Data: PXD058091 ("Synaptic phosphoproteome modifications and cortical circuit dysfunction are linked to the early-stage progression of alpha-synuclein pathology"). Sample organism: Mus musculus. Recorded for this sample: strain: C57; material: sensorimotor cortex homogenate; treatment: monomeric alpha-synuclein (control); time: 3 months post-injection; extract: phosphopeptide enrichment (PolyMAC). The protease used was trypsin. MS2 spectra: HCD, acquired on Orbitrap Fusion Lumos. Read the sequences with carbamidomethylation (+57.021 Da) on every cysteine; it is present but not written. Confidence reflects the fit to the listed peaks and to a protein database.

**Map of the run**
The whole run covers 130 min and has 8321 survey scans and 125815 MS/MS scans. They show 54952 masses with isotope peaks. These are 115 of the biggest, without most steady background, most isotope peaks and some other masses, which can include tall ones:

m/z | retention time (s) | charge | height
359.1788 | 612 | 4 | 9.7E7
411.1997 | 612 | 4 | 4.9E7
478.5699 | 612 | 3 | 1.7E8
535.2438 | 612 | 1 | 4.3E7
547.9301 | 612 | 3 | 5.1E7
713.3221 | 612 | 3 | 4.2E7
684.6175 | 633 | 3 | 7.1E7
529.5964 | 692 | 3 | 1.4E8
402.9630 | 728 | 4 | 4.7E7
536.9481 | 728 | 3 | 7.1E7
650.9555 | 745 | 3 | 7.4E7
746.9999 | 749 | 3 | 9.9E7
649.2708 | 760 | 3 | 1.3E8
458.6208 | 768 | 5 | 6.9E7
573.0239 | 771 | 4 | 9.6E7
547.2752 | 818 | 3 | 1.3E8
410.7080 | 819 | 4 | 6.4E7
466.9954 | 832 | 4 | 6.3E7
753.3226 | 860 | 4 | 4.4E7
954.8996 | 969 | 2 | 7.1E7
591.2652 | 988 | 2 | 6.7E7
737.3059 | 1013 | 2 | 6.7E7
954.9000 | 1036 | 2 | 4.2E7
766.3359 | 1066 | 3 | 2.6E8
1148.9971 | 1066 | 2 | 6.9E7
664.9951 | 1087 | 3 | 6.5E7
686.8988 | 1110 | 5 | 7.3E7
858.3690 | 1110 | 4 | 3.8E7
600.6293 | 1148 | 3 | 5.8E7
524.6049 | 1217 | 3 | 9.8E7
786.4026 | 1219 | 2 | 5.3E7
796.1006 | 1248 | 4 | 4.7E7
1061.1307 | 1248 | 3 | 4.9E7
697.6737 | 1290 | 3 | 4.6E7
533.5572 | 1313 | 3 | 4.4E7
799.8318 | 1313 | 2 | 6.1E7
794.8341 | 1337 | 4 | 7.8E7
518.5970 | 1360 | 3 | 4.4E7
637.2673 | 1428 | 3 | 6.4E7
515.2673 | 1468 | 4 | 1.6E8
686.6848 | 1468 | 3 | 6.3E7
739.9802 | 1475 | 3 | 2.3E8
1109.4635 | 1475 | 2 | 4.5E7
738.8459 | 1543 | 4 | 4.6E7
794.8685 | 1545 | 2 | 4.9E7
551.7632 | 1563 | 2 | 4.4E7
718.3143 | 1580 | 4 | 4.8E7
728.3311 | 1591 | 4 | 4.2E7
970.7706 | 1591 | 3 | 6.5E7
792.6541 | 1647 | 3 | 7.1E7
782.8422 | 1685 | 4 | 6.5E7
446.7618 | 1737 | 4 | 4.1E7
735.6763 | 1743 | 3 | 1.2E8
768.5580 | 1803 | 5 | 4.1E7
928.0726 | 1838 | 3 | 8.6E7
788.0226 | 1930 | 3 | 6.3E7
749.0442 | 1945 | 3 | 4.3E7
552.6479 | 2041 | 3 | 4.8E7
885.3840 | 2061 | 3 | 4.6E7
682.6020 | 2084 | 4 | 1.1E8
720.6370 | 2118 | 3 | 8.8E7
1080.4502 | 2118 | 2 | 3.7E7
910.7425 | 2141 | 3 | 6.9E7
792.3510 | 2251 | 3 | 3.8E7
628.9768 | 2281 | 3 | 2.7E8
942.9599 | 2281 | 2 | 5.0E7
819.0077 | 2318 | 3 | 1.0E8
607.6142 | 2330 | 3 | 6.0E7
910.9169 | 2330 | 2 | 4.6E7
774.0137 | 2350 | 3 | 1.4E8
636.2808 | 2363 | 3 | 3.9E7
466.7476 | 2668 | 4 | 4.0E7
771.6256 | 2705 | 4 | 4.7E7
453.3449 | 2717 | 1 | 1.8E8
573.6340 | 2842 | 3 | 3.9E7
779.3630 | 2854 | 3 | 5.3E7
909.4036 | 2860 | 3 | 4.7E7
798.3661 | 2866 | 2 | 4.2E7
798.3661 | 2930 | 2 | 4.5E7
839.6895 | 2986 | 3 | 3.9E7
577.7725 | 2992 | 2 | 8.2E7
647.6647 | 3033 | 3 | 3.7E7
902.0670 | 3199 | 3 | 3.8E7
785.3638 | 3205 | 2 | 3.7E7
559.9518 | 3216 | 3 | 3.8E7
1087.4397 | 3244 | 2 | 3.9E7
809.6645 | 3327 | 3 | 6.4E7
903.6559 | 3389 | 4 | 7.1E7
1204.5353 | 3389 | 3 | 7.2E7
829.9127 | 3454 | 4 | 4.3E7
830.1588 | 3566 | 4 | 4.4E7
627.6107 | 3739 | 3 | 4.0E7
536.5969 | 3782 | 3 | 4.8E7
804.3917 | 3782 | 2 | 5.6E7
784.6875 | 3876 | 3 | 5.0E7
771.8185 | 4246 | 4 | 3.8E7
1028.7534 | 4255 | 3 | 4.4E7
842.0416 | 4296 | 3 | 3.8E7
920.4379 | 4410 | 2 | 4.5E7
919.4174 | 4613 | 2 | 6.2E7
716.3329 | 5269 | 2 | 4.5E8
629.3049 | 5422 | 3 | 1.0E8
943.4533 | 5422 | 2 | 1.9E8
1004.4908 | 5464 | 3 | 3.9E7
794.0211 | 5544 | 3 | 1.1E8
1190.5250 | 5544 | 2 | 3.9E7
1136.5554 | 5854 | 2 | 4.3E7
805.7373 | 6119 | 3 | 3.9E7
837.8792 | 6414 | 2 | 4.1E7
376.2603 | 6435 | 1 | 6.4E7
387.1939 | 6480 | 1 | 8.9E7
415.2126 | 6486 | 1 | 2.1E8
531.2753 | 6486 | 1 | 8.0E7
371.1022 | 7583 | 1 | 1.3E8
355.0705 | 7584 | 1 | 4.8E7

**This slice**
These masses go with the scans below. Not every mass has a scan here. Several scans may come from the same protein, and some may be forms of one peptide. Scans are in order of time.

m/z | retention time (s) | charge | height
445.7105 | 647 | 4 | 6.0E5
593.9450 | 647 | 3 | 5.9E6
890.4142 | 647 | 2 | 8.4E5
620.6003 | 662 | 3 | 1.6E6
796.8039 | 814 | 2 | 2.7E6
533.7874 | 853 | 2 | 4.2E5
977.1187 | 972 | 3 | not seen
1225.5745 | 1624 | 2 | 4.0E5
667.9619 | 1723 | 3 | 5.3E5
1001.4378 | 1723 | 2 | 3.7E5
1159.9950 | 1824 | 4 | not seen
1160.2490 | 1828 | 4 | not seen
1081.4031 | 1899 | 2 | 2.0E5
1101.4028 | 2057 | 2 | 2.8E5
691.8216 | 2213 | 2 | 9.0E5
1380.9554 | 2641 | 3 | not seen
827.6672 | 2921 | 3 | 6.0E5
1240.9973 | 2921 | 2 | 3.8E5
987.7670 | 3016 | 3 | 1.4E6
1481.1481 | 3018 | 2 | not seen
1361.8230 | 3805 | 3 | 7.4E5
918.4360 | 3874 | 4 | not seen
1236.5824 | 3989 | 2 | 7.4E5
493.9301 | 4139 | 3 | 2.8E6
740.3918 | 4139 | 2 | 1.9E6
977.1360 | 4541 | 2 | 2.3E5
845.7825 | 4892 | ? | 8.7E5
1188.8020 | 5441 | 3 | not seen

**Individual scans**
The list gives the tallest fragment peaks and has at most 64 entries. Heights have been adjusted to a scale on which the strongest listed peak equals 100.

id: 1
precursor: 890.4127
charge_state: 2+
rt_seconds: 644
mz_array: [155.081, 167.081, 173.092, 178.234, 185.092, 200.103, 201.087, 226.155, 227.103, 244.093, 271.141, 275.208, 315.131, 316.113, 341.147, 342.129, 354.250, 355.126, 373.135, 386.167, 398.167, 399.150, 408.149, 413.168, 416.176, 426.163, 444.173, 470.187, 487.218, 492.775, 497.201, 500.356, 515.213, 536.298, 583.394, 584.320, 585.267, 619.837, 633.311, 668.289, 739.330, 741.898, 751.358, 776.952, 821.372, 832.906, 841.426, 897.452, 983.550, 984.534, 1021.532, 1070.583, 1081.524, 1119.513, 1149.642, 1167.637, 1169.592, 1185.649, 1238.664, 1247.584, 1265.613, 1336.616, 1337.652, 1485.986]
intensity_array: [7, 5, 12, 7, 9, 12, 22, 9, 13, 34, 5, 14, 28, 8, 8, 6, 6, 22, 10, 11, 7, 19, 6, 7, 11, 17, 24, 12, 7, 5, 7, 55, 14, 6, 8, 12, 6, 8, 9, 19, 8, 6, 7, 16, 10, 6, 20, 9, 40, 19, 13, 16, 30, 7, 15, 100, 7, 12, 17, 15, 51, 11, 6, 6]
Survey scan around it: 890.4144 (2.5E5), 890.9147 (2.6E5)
Peaks accounted for: y2 = 275.208, y4 = 500.356, y7 = 897.452, y9 = 1081.524, y11 = 1265.613, y11^2 = 633.311, b2 = 201.087, b3 = 316.113, b4 = 373.135, b5 = 444.173, b6 = 515.213, y5-H3PO4 = 583.394, y9-H3PO4 = 983.550, y10-H3PO4 = 1070.583, y11-H3PO4 = 1167.637, y11-H3PO4^2 = 584.320, y12-H3PO4 = 1238.664, y12-H3PO4^2 = 619.837, b4-H2O = 355.126, b5-H2O = 426.163, b6-H2O = 497.201, a2 = 173.092, a5 = 416.176, a6 = 487.218, parent-H3PO4^2 = 841.426, PS-H2O internal = 167.081, PS internal = 185.092, GAA internal = 200.103, PK internal = 226.155, DGA internal = 244.093, DGAA internal = 315.131, PKK internal = 354.250
Peptide: AEDGAAPSPSSET(ph)PKKK
Certainty: fairly confident

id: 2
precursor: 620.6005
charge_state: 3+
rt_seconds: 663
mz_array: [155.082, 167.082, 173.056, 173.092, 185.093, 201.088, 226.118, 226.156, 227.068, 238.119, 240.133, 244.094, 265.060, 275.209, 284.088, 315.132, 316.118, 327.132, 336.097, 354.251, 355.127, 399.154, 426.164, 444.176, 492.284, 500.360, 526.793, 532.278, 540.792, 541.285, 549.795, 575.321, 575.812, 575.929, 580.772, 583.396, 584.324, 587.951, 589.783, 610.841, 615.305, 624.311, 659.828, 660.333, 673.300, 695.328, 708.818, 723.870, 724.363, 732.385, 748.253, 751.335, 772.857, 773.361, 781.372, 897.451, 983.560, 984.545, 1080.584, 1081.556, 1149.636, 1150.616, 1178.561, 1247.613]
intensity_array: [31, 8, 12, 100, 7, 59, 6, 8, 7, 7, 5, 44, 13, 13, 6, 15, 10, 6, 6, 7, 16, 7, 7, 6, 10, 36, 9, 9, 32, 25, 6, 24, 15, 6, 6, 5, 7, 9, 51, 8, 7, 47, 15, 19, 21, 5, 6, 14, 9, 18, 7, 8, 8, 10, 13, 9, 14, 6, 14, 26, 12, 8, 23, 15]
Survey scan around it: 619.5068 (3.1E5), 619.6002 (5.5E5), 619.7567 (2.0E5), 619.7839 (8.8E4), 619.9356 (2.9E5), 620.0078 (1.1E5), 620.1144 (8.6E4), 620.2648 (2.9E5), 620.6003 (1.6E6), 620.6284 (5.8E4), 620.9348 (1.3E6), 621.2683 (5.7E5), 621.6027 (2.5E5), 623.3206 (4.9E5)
Compared with scan 1, the neutral mass is about 79.97 Da heavier. Recurring here: scan 1's b2, b3, b5, y2, y4 and y7. Moved by the same mass, divided by the ion's charge: scan 1's y11^2 to 673.300.
Peaks accounted for: y2 = 275.209, y4 = 500.360, y7 = 897.451, y11^2 = 673.300, y12^2 = 708.818, b2 = 201.088, b3 = 316.118, b5 = 444.176, y5-H3PO4 = 583.396, y9-H3PO4 = 983.560, y9-H3PO4^2 = 492.284, y11-H3PO4 = 1247.613, y11-H3PO4^2 = 624.311, y12-H3PO4^2 = 659.828, y15-H3PO4^2 = 781.372, b4-H2O = 355.127, b5-H2O = 426.164, a2 = 173.092, parent-H3PO4^3 = 587.951, PS-H2O internal = 167.082, DG internal = 173.056, PS internal = 185.093, PK internal = 226.156, DGA internal = 244.094, PS(ph) internal = 265.060, DGAA internal = 315.132, APS(ph) internal = 336.097, PKK internal = 354.251, y12-H3PO4^2 M+1 = 660.333
Peptide: AEDGAAPS(ph)PSSET(ph)PKKK
Certainty: fairly confident
Close rivals: AEDGAAPS(ph)PSS(ph)ETPKKK (doubtful)

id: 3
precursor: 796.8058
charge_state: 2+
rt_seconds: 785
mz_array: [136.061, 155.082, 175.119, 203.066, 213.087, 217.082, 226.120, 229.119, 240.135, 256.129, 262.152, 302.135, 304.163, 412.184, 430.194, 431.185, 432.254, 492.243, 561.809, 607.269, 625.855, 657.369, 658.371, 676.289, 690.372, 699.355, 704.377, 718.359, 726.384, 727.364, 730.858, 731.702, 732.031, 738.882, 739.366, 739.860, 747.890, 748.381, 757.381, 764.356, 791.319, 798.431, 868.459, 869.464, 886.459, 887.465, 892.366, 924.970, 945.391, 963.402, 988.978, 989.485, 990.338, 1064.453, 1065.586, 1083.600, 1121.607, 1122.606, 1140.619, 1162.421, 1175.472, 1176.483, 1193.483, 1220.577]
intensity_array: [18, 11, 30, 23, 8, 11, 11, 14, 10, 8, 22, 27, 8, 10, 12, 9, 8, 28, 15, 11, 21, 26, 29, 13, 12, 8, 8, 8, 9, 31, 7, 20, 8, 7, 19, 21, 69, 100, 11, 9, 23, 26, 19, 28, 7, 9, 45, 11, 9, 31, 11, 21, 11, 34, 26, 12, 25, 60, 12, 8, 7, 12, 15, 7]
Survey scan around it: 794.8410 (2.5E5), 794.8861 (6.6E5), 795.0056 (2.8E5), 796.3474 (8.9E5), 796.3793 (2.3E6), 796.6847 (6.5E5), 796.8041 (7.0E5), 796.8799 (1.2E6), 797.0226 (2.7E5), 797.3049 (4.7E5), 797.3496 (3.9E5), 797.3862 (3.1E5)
Peaks accounted for: y1 = 175.119, y2 = 262.152, y4 = 492.243, y5 = 607.269, y8 = 990.338, y10 = 1162.421, b2 = 203.066, b3 = 302.135, b4 = 431.185, y6-H3PO4 = 676.289, y7-H3PO4 = 791.319, y8-H3PO4 = 892.366, y9-H3PO4 = 963.402, y10-H3PO4 = 1064.453, y11-H3PO4 = 1193.483
Peptide: SDVETATDS(ph)DTESR
Certainty: confident

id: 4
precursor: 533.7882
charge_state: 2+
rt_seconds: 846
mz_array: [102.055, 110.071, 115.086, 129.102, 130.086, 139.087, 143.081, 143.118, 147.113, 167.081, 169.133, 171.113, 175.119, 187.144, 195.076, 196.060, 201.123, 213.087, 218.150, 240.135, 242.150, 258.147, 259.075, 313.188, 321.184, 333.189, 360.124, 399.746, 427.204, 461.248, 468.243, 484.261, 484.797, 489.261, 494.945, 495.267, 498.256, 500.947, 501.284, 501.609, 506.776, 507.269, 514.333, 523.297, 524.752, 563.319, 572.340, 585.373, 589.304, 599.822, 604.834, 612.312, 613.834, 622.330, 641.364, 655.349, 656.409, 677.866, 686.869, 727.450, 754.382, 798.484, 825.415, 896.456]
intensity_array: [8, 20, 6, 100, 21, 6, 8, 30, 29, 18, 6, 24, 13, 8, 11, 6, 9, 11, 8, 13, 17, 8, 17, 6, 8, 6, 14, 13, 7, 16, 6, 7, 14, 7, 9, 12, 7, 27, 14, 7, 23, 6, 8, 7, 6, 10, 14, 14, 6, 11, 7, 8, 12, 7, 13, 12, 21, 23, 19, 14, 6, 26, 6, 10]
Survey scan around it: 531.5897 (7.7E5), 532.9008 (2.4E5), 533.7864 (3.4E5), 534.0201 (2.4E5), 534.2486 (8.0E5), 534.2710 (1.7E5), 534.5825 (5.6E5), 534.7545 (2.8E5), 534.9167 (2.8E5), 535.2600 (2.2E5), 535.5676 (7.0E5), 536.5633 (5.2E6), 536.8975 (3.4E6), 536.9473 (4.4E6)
Peaks accounted for: y1 = 147.113, y5 = 612.312, y7 = 754.382, y8 = 825.415, y9 = 896.456, b2 = 171.113, b3 = 242.150, b4 = 313.188, y1-H2O = 129.102, y1-NH3 = 130.086, y5-H3PO4 = 514.333, y6-H3PO4 = 585.373, y7-H3PO4 = 656.409, y8-H3PO4 = 727.450, y9-H3PO4 = 798.484, y9-H3PO4^2 = 399.746, y10-H2O^2 = 489.261, a2 = 143.118, parent-H3PO4^2 = 484.797
Peptide: AVAAAAGS(ph)LKK
Certainty: confident

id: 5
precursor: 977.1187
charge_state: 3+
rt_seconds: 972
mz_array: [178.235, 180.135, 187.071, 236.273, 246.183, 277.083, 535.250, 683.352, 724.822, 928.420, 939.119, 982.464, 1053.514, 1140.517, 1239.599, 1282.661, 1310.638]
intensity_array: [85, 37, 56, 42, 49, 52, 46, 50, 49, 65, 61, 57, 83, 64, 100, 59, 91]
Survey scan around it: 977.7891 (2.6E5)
Peaks accounted for: y2 = 246.183, y6 = 683.352, y9 = 982.464, y10 = 1053.514, b2 = 187.071, b11^2 = 535.250, b12 = 1140.517, b13 = 1239.599, b14 = 1310.638
Peptide: GEATAERPGEAAVASS(ph)PSKANGQENGHVK
Certainty: leaning
Close rivals: GEATAERPGEAAVASSPS(ph)KANGQENGHVK (doubtful); GEATAERPGEAAVAS(ph)SPSKANGQENGHVK (doubtful)

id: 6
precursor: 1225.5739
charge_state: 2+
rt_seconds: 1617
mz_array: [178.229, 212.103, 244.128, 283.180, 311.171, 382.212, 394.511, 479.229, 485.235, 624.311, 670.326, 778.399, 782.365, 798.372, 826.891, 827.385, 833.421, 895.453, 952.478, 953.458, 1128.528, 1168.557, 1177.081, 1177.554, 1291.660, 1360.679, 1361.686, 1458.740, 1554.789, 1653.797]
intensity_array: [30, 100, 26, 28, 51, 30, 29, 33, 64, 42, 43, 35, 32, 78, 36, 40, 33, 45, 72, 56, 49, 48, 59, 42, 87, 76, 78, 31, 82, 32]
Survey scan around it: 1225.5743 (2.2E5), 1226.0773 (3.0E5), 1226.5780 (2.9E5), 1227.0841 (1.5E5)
Peaks accounted for: y9 = 895.453, y10 = 952.478, y14 = 1291.660, b5 = 485.235, b7 = 670.326, b8 = 798.372, b17^2 = 826.891, y15-H3PO4 = 1360.679, b17-H3PO4 = 1554.789, b20-H3PO4^2 = 953.458, a3 = 244.128, PN internal = 212.103, PNV internal = 311.171, PNVA internal = 382.212, PNVANQ internal = 624.311, b17^2 M+1 = 827.385, y15-H3PO4 M+1 = 1361.686
Peptide: SSPNVANQPPS(ph)PGGKGPYTSGTAAK
Certainty: fairly confident

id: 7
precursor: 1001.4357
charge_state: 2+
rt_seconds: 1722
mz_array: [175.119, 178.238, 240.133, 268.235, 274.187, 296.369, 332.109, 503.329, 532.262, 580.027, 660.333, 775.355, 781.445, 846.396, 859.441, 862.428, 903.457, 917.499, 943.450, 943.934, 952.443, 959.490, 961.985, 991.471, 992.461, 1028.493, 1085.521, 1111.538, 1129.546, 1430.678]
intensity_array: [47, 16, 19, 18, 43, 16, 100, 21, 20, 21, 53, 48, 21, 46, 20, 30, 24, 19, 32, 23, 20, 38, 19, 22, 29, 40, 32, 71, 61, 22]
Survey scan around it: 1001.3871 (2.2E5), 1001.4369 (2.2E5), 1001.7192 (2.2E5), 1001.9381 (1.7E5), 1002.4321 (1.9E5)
Peaks accounted for: y1 = 175.119, y2 = 274.187, y5 = 660.333, y7 = 846.396, y8 = 959.490, b3 = 332.109, b7 = 775.355, y9-H3PO4 = 1028.493, b11-H3PO4 = 1129.546, parent-H3PO4^2 = 952.443
Peptide: TDDVSEKTS(ph)LADQEEVR
Certainty: fairly confident

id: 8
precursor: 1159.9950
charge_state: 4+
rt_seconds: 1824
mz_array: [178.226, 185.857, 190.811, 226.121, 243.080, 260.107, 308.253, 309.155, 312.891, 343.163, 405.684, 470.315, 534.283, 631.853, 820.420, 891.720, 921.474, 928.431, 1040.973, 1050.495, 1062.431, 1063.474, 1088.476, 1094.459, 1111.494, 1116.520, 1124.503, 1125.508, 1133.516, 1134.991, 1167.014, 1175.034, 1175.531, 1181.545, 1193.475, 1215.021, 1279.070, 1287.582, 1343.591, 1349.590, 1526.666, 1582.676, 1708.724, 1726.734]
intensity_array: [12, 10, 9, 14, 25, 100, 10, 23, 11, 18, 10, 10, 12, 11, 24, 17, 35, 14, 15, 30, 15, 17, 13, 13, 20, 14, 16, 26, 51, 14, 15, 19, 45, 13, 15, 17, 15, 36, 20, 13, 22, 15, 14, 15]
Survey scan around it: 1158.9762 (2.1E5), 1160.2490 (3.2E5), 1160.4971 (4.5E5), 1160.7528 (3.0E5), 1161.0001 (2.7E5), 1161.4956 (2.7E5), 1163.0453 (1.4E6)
Peaks accounted for: y5 = 534.283, y8 = 820.420, y9 = 921.474, y10 = 1050.495, y11 = 1181.545, y14 = 1526.666, y16 = 1726.734, y21^2 = 1133.516, b2 = 260.107, b9 = 1094.459, y16-H2O = 1708.724, y19-NH3^2 = 1040.973, y21-H2O^2 = 1124.503, y22-H3PO4^2 = 1175.034, y22-H2O^2 = 1215.021, y24-H3PO4^2 = 1287.582, b2-NH3 = 243.080, QP internal = 226.121, QVD internal = 343.163, y22-H3PO4^2 M+1 = 1175.531
Peptide: MQVDQEEPHTEEQQQQPQT(ph)PAENKAESEEMETSQAGSKDK
Certainty: fairly confident

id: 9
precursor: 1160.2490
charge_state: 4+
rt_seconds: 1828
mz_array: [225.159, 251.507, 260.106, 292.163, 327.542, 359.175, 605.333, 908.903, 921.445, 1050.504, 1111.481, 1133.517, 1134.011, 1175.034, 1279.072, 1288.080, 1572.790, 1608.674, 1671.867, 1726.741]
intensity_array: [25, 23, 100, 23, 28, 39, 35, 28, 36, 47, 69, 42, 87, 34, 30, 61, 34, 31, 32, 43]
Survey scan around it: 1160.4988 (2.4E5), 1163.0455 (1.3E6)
Peaks accounted for: y10 = 1050.504, y16 = 1726.741, y21^2 = 1133.517, b2 = 260.106, b3 = 359.175, y22-H3PO4^2 = 1175.034, y21^2 M+1 = 1134.011
Peptide: MQVDQEEPHTEEQQQQPQT(ph)PAENKAESEEMETSQAGSKDK with an M+1 precursor
Certainty: tentative
Close rivals: MQVDQEEPHT(ph)EEQQQQPQTPAENKAESEEMETSQAGSKDK with an M+1 precursor (doubtful)

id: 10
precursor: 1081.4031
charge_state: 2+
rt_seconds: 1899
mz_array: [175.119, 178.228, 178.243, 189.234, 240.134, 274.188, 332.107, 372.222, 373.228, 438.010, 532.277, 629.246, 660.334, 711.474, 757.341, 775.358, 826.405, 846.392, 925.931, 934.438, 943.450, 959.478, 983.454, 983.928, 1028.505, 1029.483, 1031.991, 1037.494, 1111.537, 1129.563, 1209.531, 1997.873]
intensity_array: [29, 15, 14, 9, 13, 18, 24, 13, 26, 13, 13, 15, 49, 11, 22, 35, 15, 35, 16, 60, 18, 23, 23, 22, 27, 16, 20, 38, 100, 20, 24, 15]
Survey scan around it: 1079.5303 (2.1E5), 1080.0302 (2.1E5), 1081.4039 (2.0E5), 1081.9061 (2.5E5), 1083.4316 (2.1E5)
Relative to scan 7, the neutral mass is about 159.93 Da heavier. Recurring here: scan 7's b3, y1, y2, y5, y7 and y8.
Peaks accounted for: y1 = 175.119, y2 = 274.188, y4 = 532.277, y5 = 660.334, y6 = 775.358, y7 = 846.392, y8 = 959.478, b3 = 332.107, y9-H3PO4 = 1028.505, y10-H3PO4 = 1209.531, b6-H3PO4 = 629.246, b7-H3PO4 = 757.341
Peptide: TDDVS(ph)EKT(ph)S(ph)LADQEEVR
Certainty: fairly confident

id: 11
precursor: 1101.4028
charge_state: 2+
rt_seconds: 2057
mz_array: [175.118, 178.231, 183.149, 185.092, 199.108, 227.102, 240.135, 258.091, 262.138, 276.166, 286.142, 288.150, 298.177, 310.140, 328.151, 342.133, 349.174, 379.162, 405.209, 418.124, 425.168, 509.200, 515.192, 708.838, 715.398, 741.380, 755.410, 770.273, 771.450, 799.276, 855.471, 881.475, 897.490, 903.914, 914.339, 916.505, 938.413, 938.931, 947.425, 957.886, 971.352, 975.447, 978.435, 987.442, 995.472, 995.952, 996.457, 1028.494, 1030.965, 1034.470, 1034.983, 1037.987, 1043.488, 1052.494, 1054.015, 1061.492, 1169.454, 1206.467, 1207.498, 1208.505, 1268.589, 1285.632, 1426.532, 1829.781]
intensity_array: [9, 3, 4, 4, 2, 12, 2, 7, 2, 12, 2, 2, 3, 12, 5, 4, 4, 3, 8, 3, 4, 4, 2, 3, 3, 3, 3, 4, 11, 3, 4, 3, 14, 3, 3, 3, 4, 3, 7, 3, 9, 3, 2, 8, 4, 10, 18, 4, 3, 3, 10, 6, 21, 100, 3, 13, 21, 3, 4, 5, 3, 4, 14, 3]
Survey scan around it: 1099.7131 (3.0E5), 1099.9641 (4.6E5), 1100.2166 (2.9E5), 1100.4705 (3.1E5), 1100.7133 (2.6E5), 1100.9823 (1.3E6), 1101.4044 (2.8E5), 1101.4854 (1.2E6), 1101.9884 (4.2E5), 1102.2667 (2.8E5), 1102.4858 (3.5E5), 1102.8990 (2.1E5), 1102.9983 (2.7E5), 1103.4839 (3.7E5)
Peaks accounted for: y2 = 262.138, y3 = 349.174, y4 = 509.200, y6 = 770.273, y8 = 914.339, y9 = 971.352, y11 = 1169.454, y13 = 1426.532
Peptide: (ac)-MDPETCPCPTGGSCTCSDK
Certainty: fairly confident

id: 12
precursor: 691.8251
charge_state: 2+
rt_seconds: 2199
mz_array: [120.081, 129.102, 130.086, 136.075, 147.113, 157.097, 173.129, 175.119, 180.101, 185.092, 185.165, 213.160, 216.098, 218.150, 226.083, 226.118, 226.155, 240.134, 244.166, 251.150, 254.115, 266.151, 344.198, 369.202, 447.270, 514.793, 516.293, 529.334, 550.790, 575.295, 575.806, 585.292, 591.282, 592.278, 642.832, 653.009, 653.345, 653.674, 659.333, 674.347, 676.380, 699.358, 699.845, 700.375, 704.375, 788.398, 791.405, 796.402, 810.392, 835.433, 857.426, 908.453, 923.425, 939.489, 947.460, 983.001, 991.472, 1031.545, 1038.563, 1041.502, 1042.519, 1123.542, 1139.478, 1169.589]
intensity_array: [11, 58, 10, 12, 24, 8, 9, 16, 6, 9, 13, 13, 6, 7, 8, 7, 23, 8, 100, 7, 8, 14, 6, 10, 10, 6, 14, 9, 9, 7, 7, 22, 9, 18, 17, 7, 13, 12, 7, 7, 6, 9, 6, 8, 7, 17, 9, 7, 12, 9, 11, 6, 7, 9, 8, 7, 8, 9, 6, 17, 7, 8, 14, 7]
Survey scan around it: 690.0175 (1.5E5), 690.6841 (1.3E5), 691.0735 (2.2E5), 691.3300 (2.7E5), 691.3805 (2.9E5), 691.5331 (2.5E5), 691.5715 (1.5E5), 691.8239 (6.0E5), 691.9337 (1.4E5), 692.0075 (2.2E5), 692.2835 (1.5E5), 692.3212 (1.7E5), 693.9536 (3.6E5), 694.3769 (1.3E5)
Peaks accounted for: y1 = 147.113, y2 = 244.166, y5 = 585.292, y7 = 835.433, y9 = 1031.545, b2 = 185.092, b10 = 1139.478, y1-H2O = 129.102, y1-NH3 = 130.086, y2-H2O = 226.155, y10-H3PO4^2 = 550.790, b3-H3PO4 = 254.115, b7-H3PO4 = 700.375, b10-H3PO4 = 1041.502, a2 = 157.097, parent-H3PO4^2 = 642.832, PVHL internal = 447.270
Peptide: SPS(ph)PVHLPEDPK
Certainty: confident

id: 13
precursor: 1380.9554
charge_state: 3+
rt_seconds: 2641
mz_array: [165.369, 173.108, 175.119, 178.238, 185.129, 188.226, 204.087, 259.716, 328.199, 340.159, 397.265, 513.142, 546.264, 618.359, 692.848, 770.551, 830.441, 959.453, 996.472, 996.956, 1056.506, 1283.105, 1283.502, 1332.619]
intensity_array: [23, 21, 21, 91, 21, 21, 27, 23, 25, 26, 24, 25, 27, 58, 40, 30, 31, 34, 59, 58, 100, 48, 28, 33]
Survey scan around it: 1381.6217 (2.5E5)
Peaks accounted for: y1 = 175.119, y6 = 618.359, y8 = 830.441, y13^2 = 692.848, y18^2 = 996.472, b2 = 185.129, y10-H2O = 1056.506
Peptide: LAAAQGQTSQGPTQDGGALETS(ph)PHEDEPRGDEPDVASVSR
Certainty: doubtful
Close rivals: LAAAQGQTS(ph)QGPTQDGGALETSPHEDEPRGDEPDVASVSR (doubtful); LAAAQGQT(ph)SQGPTQDGGALETSPHEDEPRGDEPDVASVSR (doubtful); LAAAQGQTSQGPT(ph)QDGGALETSPHEDEPRGDEPDVASVSR (doubtful)

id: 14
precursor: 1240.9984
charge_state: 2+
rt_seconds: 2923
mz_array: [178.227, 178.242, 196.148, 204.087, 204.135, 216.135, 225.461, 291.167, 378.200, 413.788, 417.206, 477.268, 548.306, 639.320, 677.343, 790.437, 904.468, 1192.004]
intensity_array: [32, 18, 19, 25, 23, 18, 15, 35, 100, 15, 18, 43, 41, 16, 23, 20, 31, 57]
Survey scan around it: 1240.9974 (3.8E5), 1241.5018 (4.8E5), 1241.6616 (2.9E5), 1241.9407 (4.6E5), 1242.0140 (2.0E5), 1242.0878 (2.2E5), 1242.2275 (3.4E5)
Peaks accounted for: y2 = 204.135, y3 = 291.167, y4 = 378.200, y5 = 477.268, y6 = 548.306, y7 = 677.343, y8 = 790.437, y9 = 904.468, b2 = 216.135, parent-H3PO4^2 = 1192.004
Peptide: SKFDS(ph)DEEDEDAENLEAVSSGK
Certainty: fairly confident

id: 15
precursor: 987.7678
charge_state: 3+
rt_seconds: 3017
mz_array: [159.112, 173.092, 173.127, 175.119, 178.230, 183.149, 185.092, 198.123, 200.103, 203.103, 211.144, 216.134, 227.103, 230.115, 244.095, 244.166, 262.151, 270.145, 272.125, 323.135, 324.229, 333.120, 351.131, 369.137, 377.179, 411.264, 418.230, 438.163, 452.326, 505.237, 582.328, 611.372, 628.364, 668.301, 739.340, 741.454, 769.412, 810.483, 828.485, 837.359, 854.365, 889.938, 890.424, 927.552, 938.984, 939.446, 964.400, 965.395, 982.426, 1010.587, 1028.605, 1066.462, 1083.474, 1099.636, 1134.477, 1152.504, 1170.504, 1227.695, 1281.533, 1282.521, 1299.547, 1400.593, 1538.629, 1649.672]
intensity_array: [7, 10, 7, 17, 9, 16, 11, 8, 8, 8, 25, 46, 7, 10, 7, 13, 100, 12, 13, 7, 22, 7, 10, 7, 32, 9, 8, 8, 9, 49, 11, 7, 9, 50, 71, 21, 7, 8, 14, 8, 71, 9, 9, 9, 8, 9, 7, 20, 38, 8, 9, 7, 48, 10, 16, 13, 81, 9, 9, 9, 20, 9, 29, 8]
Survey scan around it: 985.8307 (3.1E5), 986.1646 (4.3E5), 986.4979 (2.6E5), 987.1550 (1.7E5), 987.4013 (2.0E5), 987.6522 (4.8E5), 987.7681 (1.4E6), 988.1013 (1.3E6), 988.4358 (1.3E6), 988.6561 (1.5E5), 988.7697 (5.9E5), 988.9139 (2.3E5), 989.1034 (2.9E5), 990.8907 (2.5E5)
Peaks accounted for: y1 = 175.119, y2 = 262.151, y3 = 377.179, y4 = 505.237, y5 = 668.301, y6 = 739.340, y7 = 854.365, y8 = 982.426, y9 = 1083.474, y10 = 1170.504, y11 = 1299.547, y12 = 1400.593, b2 = 203.103, b4 = 418.230, b6 = 628.364, b7 = 741.454, b8 = 828.485, b9 = 927.552, b10 = 1028.605, b11 = 1099.636, b12 = 1227.695, y8-NH3 = 965.395, y10-H2O = 1152.504, y11-H2O = 1281.533, y11-NH3 = 1282.521, b2-H2O = 185.092, b3-H2O = 272.125, b10-H2O = 1010.587, TA internal = 173.092, PL-CO internal = 183.149, SK-H2O internal = 198.123, AQ internal = 200.103, PL internal = 211.144, SK internal = 216.134, TQ internal = 230.115, QD internal = 244.095, PLI internal = 324.229, PLIS internal = 411.264, KPLI internal = 452.326
Peptide: TTSKPLISVTAQS(ph)S(ph)TESTQDAYQDSR
Certainty: fairly confident
Close rivals: TTSKPLISVTAQS(ph)ST(ph)ESTQDAYQDSR (doubtful)

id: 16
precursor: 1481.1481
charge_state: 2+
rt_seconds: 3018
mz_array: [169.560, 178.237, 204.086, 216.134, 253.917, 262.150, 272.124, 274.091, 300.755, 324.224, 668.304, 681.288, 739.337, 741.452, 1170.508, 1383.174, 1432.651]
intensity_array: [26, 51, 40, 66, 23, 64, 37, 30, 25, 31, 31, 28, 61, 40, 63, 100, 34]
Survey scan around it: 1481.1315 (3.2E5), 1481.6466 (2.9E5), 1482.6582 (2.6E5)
Peaks accounted for: y2 = 262.150, y5 = 668.304, y6 = 739.337, y10 = 1170.508, b7 = 741.452, b3-H2O = 272.124
Peptide: TTSKPLIS(ph)VTAQS(ph)STESTQDAYQDSR
Certainty: doubtful
Close rivals: TTSKPLISVTAQS(ph)S(ph)TESTQDAYQDSR (doubtful); TTSKPLIS(ph)VTAQSS(ph)TESTQDAYQDSR (doubtful); TTSKPLISVT(ph)AQS(ph)STESTQDAYQDSR (doubtful)

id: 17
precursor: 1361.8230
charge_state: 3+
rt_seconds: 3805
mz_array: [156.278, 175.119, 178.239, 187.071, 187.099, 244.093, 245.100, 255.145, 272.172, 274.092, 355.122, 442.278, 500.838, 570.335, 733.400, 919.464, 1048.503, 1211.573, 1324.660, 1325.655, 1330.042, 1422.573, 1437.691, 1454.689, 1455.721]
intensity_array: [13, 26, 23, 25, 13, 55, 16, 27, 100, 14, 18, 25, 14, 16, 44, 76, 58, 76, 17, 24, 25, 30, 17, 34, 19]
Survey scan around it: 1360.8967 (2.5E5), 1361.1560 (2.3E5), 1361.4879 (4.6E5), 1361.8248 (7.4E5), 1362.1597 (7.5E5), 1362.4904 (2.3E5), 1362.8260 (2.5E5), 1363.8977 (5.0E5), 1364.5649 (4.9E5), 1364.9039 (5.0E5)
Peaks accounted for: no assignments
Peptide: none found

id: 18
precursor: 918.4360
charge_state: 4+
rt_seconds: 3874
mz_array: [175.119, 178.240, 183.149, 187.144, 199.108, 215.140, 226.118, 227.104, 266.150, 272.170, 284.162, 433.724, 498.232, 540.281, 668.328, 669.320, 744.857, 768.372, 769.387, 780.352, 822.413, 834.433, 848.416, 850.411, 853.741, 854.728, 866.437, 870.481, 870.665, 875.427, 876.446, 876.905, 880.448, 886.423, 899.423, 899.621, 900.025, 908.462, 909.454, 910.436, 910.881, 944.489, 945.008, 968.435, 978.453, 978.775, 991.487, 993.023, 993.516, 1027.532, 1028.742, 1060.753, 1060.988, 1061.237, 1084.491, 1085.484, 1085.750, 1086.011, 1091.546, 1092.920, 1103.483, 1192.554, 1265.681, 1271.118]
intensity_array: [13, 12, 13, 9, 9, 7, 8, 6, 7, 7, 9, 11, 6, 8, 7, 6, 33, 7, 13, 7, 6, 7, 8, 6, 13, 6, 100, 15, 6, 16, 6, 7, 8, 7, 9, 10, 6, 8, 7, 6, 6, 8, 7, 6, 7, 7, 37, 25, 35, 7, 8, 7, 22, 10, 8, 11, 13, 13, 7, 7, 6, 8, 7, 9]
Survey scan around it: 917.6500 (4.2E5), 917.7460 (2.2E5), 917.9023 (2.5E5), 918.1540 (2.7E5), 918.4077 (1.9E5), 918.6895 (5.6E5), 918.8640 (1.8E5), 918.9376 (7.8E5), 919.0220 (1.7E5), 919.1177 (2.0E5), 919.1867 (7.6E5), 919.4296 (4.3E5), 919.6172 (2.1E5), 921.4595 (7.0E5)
Peaks accounted for: y1 = 175.119, y4 = 540.281, y5 = 668.328, y6 = 769.387, y7 = 866.437, y7^2 = 433.724, b2 = 215.140, y7-H2O = 848.416, b3-H2O = 284.162, a2 = 187.144
Peptide: ITSVSTGNLCTEEQS(ph)PPPRPEAYPIPTQTYTR
Certainty: doubtful
Close rivals: ITSVSTGNLCTEEQSPPPRPEAY(ph)PIPTQTYTR (doubtful); ITS(ph)VSTGNLCTEEQSPPPRPEAYPIPTQTYTR (doubtful); ITSVS(ph)TGNLCTEEQSPPPRPEAYPIPTQTYTR (doubtful)

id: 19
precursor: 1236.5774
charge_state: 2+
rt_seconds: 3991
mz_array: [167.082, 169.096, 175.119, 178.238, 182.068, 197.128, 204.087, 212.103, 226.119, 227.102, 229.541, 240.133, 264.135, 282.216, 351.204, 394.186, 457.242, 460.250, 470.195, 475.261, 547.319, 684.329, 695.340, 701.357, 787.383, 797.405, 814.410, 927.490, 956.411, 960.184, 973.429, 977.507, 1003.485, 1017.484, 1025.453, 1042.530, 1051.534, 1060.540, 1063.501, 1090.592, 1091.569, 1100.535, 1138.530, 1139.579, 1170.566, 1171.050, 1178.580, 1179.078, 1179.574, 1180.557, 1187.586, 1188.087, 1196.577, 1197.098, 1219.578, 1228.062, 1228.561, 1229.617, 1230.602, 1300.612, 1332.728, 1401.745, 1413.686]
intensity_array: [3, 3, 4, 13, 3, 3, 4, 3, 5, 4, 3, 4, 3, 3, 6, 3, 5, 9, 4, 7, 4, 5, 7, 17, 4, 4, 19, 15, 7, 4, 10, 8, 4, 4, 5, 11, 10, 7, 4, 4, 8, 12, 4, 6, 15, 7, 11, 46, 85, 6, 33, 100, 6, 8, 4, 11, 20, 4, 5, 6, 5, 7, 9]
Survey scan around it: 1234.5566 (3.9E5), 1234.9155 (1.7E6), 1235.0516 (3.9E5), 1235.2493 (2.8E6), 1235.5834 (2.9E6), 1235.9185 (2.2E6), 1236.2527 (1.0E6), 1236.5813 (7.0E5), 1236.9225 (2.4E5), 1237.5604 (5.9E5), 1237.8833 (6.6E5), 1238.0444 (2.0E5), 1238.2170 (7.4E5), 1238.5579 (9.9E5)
Peaks accounted for: y1 = 175.119, y4 = 475.261, y6 = 701.357, y8 = 977.507, y9 = 1090.592, y11 = 1332.728, b7 = 787.383, b9 = 973.429, y6-NH3 = 684.329, y7-NH3 = 797.405, y12-H3PO4 = 1401.745, y18-NH3^2 = 1063.501, b9-NH3 = 956.411, b20-H3PO4^2 = 1100.535, parent-H3PO4^2 = 1187.586, parent-NH3^2 = 1228.062, parent-NH3^2 M+1 = 1228.561
Peptide: QNSATERADS(ph)IEIYIPEAQTR
Certainty: fairly confident

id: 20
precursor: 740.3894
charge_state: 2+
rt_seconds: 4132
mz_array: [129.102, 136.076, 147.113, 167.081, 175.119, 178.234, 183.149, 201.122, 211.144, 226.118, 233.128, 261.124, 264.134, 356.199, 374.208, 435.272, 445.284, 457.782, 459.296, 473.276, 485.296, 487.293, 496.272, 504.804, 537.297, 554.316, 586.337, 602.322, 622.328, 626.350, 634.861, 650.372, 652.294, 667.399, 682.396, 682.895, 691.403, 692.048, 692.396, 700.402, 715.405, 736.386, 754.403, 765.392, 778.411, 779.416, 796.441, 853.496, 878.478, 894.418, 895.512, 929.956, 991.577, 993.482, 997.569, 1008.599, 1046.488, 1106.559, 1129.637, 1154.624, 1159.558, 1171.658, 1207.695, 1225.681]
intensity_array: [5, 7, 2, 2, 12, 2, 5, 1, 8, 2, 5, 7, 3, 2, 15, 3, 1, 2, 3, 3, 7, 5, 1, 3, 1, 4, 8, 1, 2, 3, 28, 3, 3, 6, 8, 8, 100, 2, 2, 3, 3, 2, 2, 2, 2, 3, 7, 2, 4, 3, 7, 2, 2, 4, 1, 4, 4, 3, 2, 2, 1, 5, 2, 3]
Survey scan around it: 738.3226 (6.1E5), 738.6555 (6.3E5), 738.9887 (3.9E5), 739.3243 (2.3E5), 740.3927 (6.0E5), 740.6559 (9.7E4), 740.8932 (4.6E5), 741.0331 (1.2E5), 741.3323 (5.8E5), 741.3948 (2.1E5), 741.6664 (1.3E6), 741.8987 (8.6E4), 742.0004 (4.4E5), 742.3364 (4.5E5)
Peaks accounted for: y1 = 175.119, y4 = 485.296, y5 = 652.294, y7 = 894.418, y8 = 993.482, y9 = 1106.559, b2 = 211.144, b3 = 374.208, b4 = 487.293, b6 = 715.405, y5-H3PO4 = 554.316, y6-H3PO4 = 667.399, y7-H3PO4 = 796.441, y8-H3PO4 = 895.512, y9-H3PO4 = 1008.599, y9-H3PO4^2 = 504.804, y10-H3PO4 = 1171.658, y10-H3PO4^2 = 586.337, y11-H3PO4^2 = 634.861, b3-H2O = 356.199, b11-H3PO4 = 1207.695, a2 = 183.149, a4 = 459.296, parent-H3PO4^2 = 691.403, PY-CO internal = 233.128, PY internal = 261.124, PYLV internal = 473.276, PYLVE internal = 602.322, imm. Y = 136.076
Peptide: LPYLVELS(ph)PGRR
Certainty: confident

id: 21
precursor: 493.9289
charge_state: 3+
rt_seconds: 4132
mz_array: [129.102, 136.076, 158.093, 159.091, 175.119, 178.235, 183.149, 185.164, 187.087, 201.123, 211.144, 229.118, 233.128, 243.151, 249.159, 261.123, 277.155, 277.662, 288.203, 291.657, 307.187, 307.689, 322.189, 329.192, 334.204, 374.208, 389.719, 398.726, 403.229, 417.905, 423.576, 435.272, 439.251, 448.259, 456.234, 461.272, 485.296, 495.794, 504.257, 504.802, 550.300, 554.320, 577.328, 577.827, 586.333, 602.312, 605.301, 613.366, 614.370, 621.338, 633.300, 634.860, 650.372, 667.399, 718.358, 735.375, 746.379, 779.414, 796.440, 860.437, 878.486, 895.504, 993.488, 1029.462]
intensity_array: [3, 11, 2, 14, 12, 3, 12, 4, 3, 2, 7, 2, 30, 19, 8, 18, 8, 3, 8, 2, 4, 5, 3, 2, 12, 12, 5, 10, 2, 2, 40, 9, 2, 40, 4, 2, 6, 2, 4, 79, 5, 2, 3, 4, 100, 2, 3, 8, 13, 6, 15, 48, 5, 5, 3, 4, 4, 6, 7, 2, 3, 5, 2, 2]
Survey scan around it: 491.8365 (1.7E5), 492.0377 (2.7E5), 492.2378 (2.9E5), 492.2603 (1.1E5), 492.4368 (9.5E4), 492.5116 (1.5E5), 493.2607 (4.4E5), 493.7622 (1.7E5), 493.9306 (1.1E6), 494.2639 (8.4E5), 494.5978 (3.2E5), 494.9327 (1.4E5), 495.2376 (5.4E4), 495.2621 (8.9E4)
The same neutral mass as scan 20, in a different charge state and at about the same time. Recurring here: scan 20's b2, b3, y1, y4 and y8.
Peaks accounted for: y1 = 175.119, y4 = 485.296, y4^2 = 243.151, y8 = 993.488, y11^3 = 456.234, b2 = 211.144, b3 = 374.208, y1-NH3 = 158.093, y5-H3PO4 = 554.320, y5-H3PO4^2 = 277.662, y6-H3PO4 = 667.399, y6-H3PO4^2 = 334.204, y7-H3PO4 = 796.440, y7-H3PO4^2 = 398.726, y8-H3PO4 = 895.504, y8-H3PO4^2 = 448.259, y9-H3PO4^2 = 504.802, y10-H3PO4^2 = 586.333, y11-H3PO4^2 = 634.860, a2 = 183.149, parent-H3PO4^3 = 461.272, VE-CO internal = 201.123, VE internal = 229.118, PY-CO internal = 233.128, YL-CO internal = 249.159, PY internal = 261.123, YL internal = 277.155, imm. Y = 136.076
Peptide: LPYLVELS(ph)PGRR
Certainty: confident
Looks chimeric with: ARFEELNADLFR, charge 3, m/z 494.26; its peaks: y2 = 322.189, y3 = 435.272, b4 = 504.257, y4 = 550.300, y5 = 621.338, b5 = 633.300, y6 = 735.375, b6 = 746.379

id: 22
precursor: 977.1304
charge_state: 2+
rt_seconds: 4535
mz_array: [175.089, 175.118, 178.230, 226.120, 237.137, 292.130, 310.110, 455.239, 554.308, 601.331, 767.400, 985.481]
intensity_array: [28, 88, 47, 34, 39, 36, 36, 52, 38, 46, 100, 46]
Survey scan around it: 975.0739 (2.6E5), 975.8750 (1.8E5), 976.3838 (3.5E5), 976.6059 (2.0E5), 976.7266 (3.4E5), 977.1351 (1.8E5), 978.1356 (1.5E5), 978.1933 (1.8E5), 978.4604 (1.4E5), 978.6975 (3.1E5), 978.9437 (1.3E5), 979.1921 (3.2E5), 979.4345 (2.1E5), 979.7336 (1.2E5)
Peaks accounted for: y1 = 175.118, y5 = 601.331, b2 = 237.137
Peptide: HVARLLPLLLLLGQQLR
Certainty: tentative

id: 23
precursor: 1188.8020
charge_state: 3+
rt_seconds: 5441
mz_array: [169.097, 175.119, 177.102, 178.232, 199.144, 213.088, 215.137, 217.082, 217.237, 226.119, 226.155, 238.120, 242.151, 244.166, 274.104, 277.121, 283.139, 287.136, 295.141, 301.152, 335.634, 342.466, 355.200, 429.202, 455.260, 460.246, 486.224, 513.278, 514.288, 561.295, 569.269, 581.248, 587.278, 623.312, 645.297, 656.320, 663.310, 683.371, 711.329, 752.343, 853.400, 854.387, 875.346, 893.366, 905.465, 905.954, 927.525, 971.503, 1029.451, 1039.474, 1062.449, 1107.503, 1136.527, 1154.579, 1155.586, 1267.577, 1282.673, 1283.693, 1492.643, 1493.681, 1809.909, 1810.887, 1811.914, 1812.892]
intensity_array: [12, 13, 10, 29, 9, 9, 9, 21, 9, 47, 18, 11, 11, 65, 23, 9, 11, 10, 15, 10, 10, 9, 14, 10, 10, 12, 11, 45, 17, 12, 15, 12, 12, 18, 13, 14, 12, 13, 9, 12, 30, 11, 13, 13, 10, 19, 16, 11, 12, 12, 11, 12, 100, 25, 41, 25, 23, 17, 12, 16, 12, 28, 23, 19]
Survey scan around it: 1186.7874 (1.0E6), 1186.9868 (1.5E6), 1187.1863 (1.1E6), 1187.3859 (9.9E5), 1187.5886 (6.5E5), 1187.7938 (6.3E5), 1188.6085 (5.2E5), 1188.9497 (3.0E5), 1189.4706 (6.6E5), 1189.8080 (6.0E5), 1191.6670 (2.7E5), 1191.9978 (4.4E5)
Peaks accounted for: y2 = 244.166, y4 = 460.246, y5 = 623.312, y6 = 752.343, y7 = 853.400, y8 = 1039.474, y9 = 1136.527, y10 = 1267.577, b2 = 217.082, b3 = 274.104, b6 = 663.310, y2-H2O = 226.155, y3-H2O = 355.200, b6-H2O = 645.297, SAQ internal = 287.136
Peptide: SEGFELYNNSAQNGS(ph)PES(ph)PQMPWTEYSEPK with an M+1 precursor
Certainty: tentative
Close rivals: SEGFELYNNS(ph)AQNGSPES(ph)PQMPWTEYSEPK with an M+1 precursor (doubtful); SEGFELYNNS(ph)AQNGS(ph)PESPQMPWTEYSEPK with an M+1 precursor (doubtful); SEGFELY(ph)NNS(ph)AQN(deam)GSPESPQMPWTEYSEPK (doubtful)

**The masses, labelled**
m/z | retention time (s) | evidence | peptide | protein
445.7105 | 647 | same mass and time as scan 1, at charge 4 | AEDGAAPSPSSET(ph)PKKK | Marcks
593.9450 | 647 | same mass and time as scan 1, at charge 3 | AEDGAAPSPSSET(ph)PKKK | Marcks
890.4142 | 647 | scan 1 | AEDGAAPSPSSET(ph)PKKK | Marcks
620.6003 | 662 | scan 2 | AEDGAAPS(ph)PSSET(ph)PKKK (site uncertain) | Marcks
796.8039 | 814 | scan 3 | SDVETATDS(ph)DTESR | Dlgap2
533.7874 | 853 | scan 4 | AVAAAAGS(ph)LKK | Elfn1
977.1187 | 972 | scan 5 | GEATAERPGEAAVASS(ph)PSKANGQENGHVK (site uncertain) | Marcks
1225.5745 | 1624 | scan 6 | SSPNVANQPPS(ph)PGGKGPYTSGTAAK | Afdn
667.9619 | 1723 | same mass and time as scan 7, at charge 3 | TDDVSEKTS(ph)LADQEEVR | Atp8a1
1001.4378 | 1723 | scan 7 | TDDVSEKTS(ph)LADQEEVR | Atp8a1
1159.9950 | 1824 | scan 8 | MQVDQEEPHTEEQQQQPQT(ph)PAENKAESEEMETSQAGSKDK | Hspa4
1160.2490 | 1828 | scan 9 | MQVDQEEPHTEEQQQQPQT(ph)PAENKAESEEMETSQAGSKDK with an M+1 precursor (uncertain) | Hspa4, if the peptide is right
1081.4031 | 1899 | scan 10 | TDDVS(ph)EKT(ph)S(ph)LADQEEVR | Atp8a1
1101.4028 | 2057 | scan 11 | (ac)-MDPETCPCPTGGSCTCSDK | Mt3
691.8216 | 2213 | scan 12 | SPS(ph)PVHLPEDPK | Larp4b
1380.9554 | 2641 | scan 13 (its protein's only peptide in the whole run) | LAAAQGQTSQGPTQDGGALETS(ph)PHEDEPRGDEPDVASVSR (only a guess) | Efl1, if the peptide is right (rests on one peptide)
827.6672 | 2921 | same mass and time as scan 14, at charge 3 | SKFDS(ph)DEEDEDAENLEAVSSGK | Pnisr
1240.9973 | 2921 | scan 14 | SKFDS(ph)DEEDEDAENLEAVSSGK | Pnisr
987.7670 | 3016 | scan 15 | TTSKPLISVTAQS(ph)S(ph)TESTQDAYQDSR (site uncertain) | Dlgap2
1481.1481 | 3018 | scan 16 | TTSKPLIS(ph)VTAQS(ph)STESTQDAYQDSR (only a guess) | Dlgap2, if the peptide is right
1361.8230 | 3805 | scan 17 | unknown | -
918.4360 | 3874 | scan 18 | ITSVSTGNLCTEEQS(ph)PPPRPEAYPIPTQTYTR (only a guess) | Afdn, if the peptide is right
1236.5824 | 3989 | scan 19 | QNSATERADS(ph)IEIYIPEAQTR | Dlgap2
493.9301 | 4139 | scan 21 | LPYLVELS(ph)PGRR | Afdn
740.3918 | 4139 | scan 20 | LPYLVELS(ph)PGRR | Afdn
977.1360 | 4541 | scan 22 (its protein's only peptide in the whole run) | HVARLLPLLLLLGQQLR (uncertain) | Cercam, if the peptide is right (rests on one peptide)
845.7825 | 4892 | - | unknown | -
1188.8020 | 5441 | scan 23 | SEGFELYNNSAQNGS(ph)PES(ph)PQMPWTEYSEPK with an M+1 precursor (only a guess) | Afdn, if the peptide is right

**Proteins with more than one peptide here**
- Scans 1, 2 and 5: 2 peptides of Myristoylated alanine-rich C-kinase substrate (Marcks, P26645). These scans cover residues 12-40 and 131-147 of its 309 residues.
- Scans 3, 15 and 19: 3 peptides of Disks large-associated protein 2 (Dlgap2, Q8BJ42). These scans cover residues 624-649, 737-750 and 1038-1058 of its 1059 residues. Scan 16 may belong here too.
- Scans 6, 20 and 21: 2 peptides of Afadin (Afdn, Q9QZQ1). These scans cover residues 384-395 and 1172-1196 of its 1820 residues. Scans 18 and 23 may belong here too.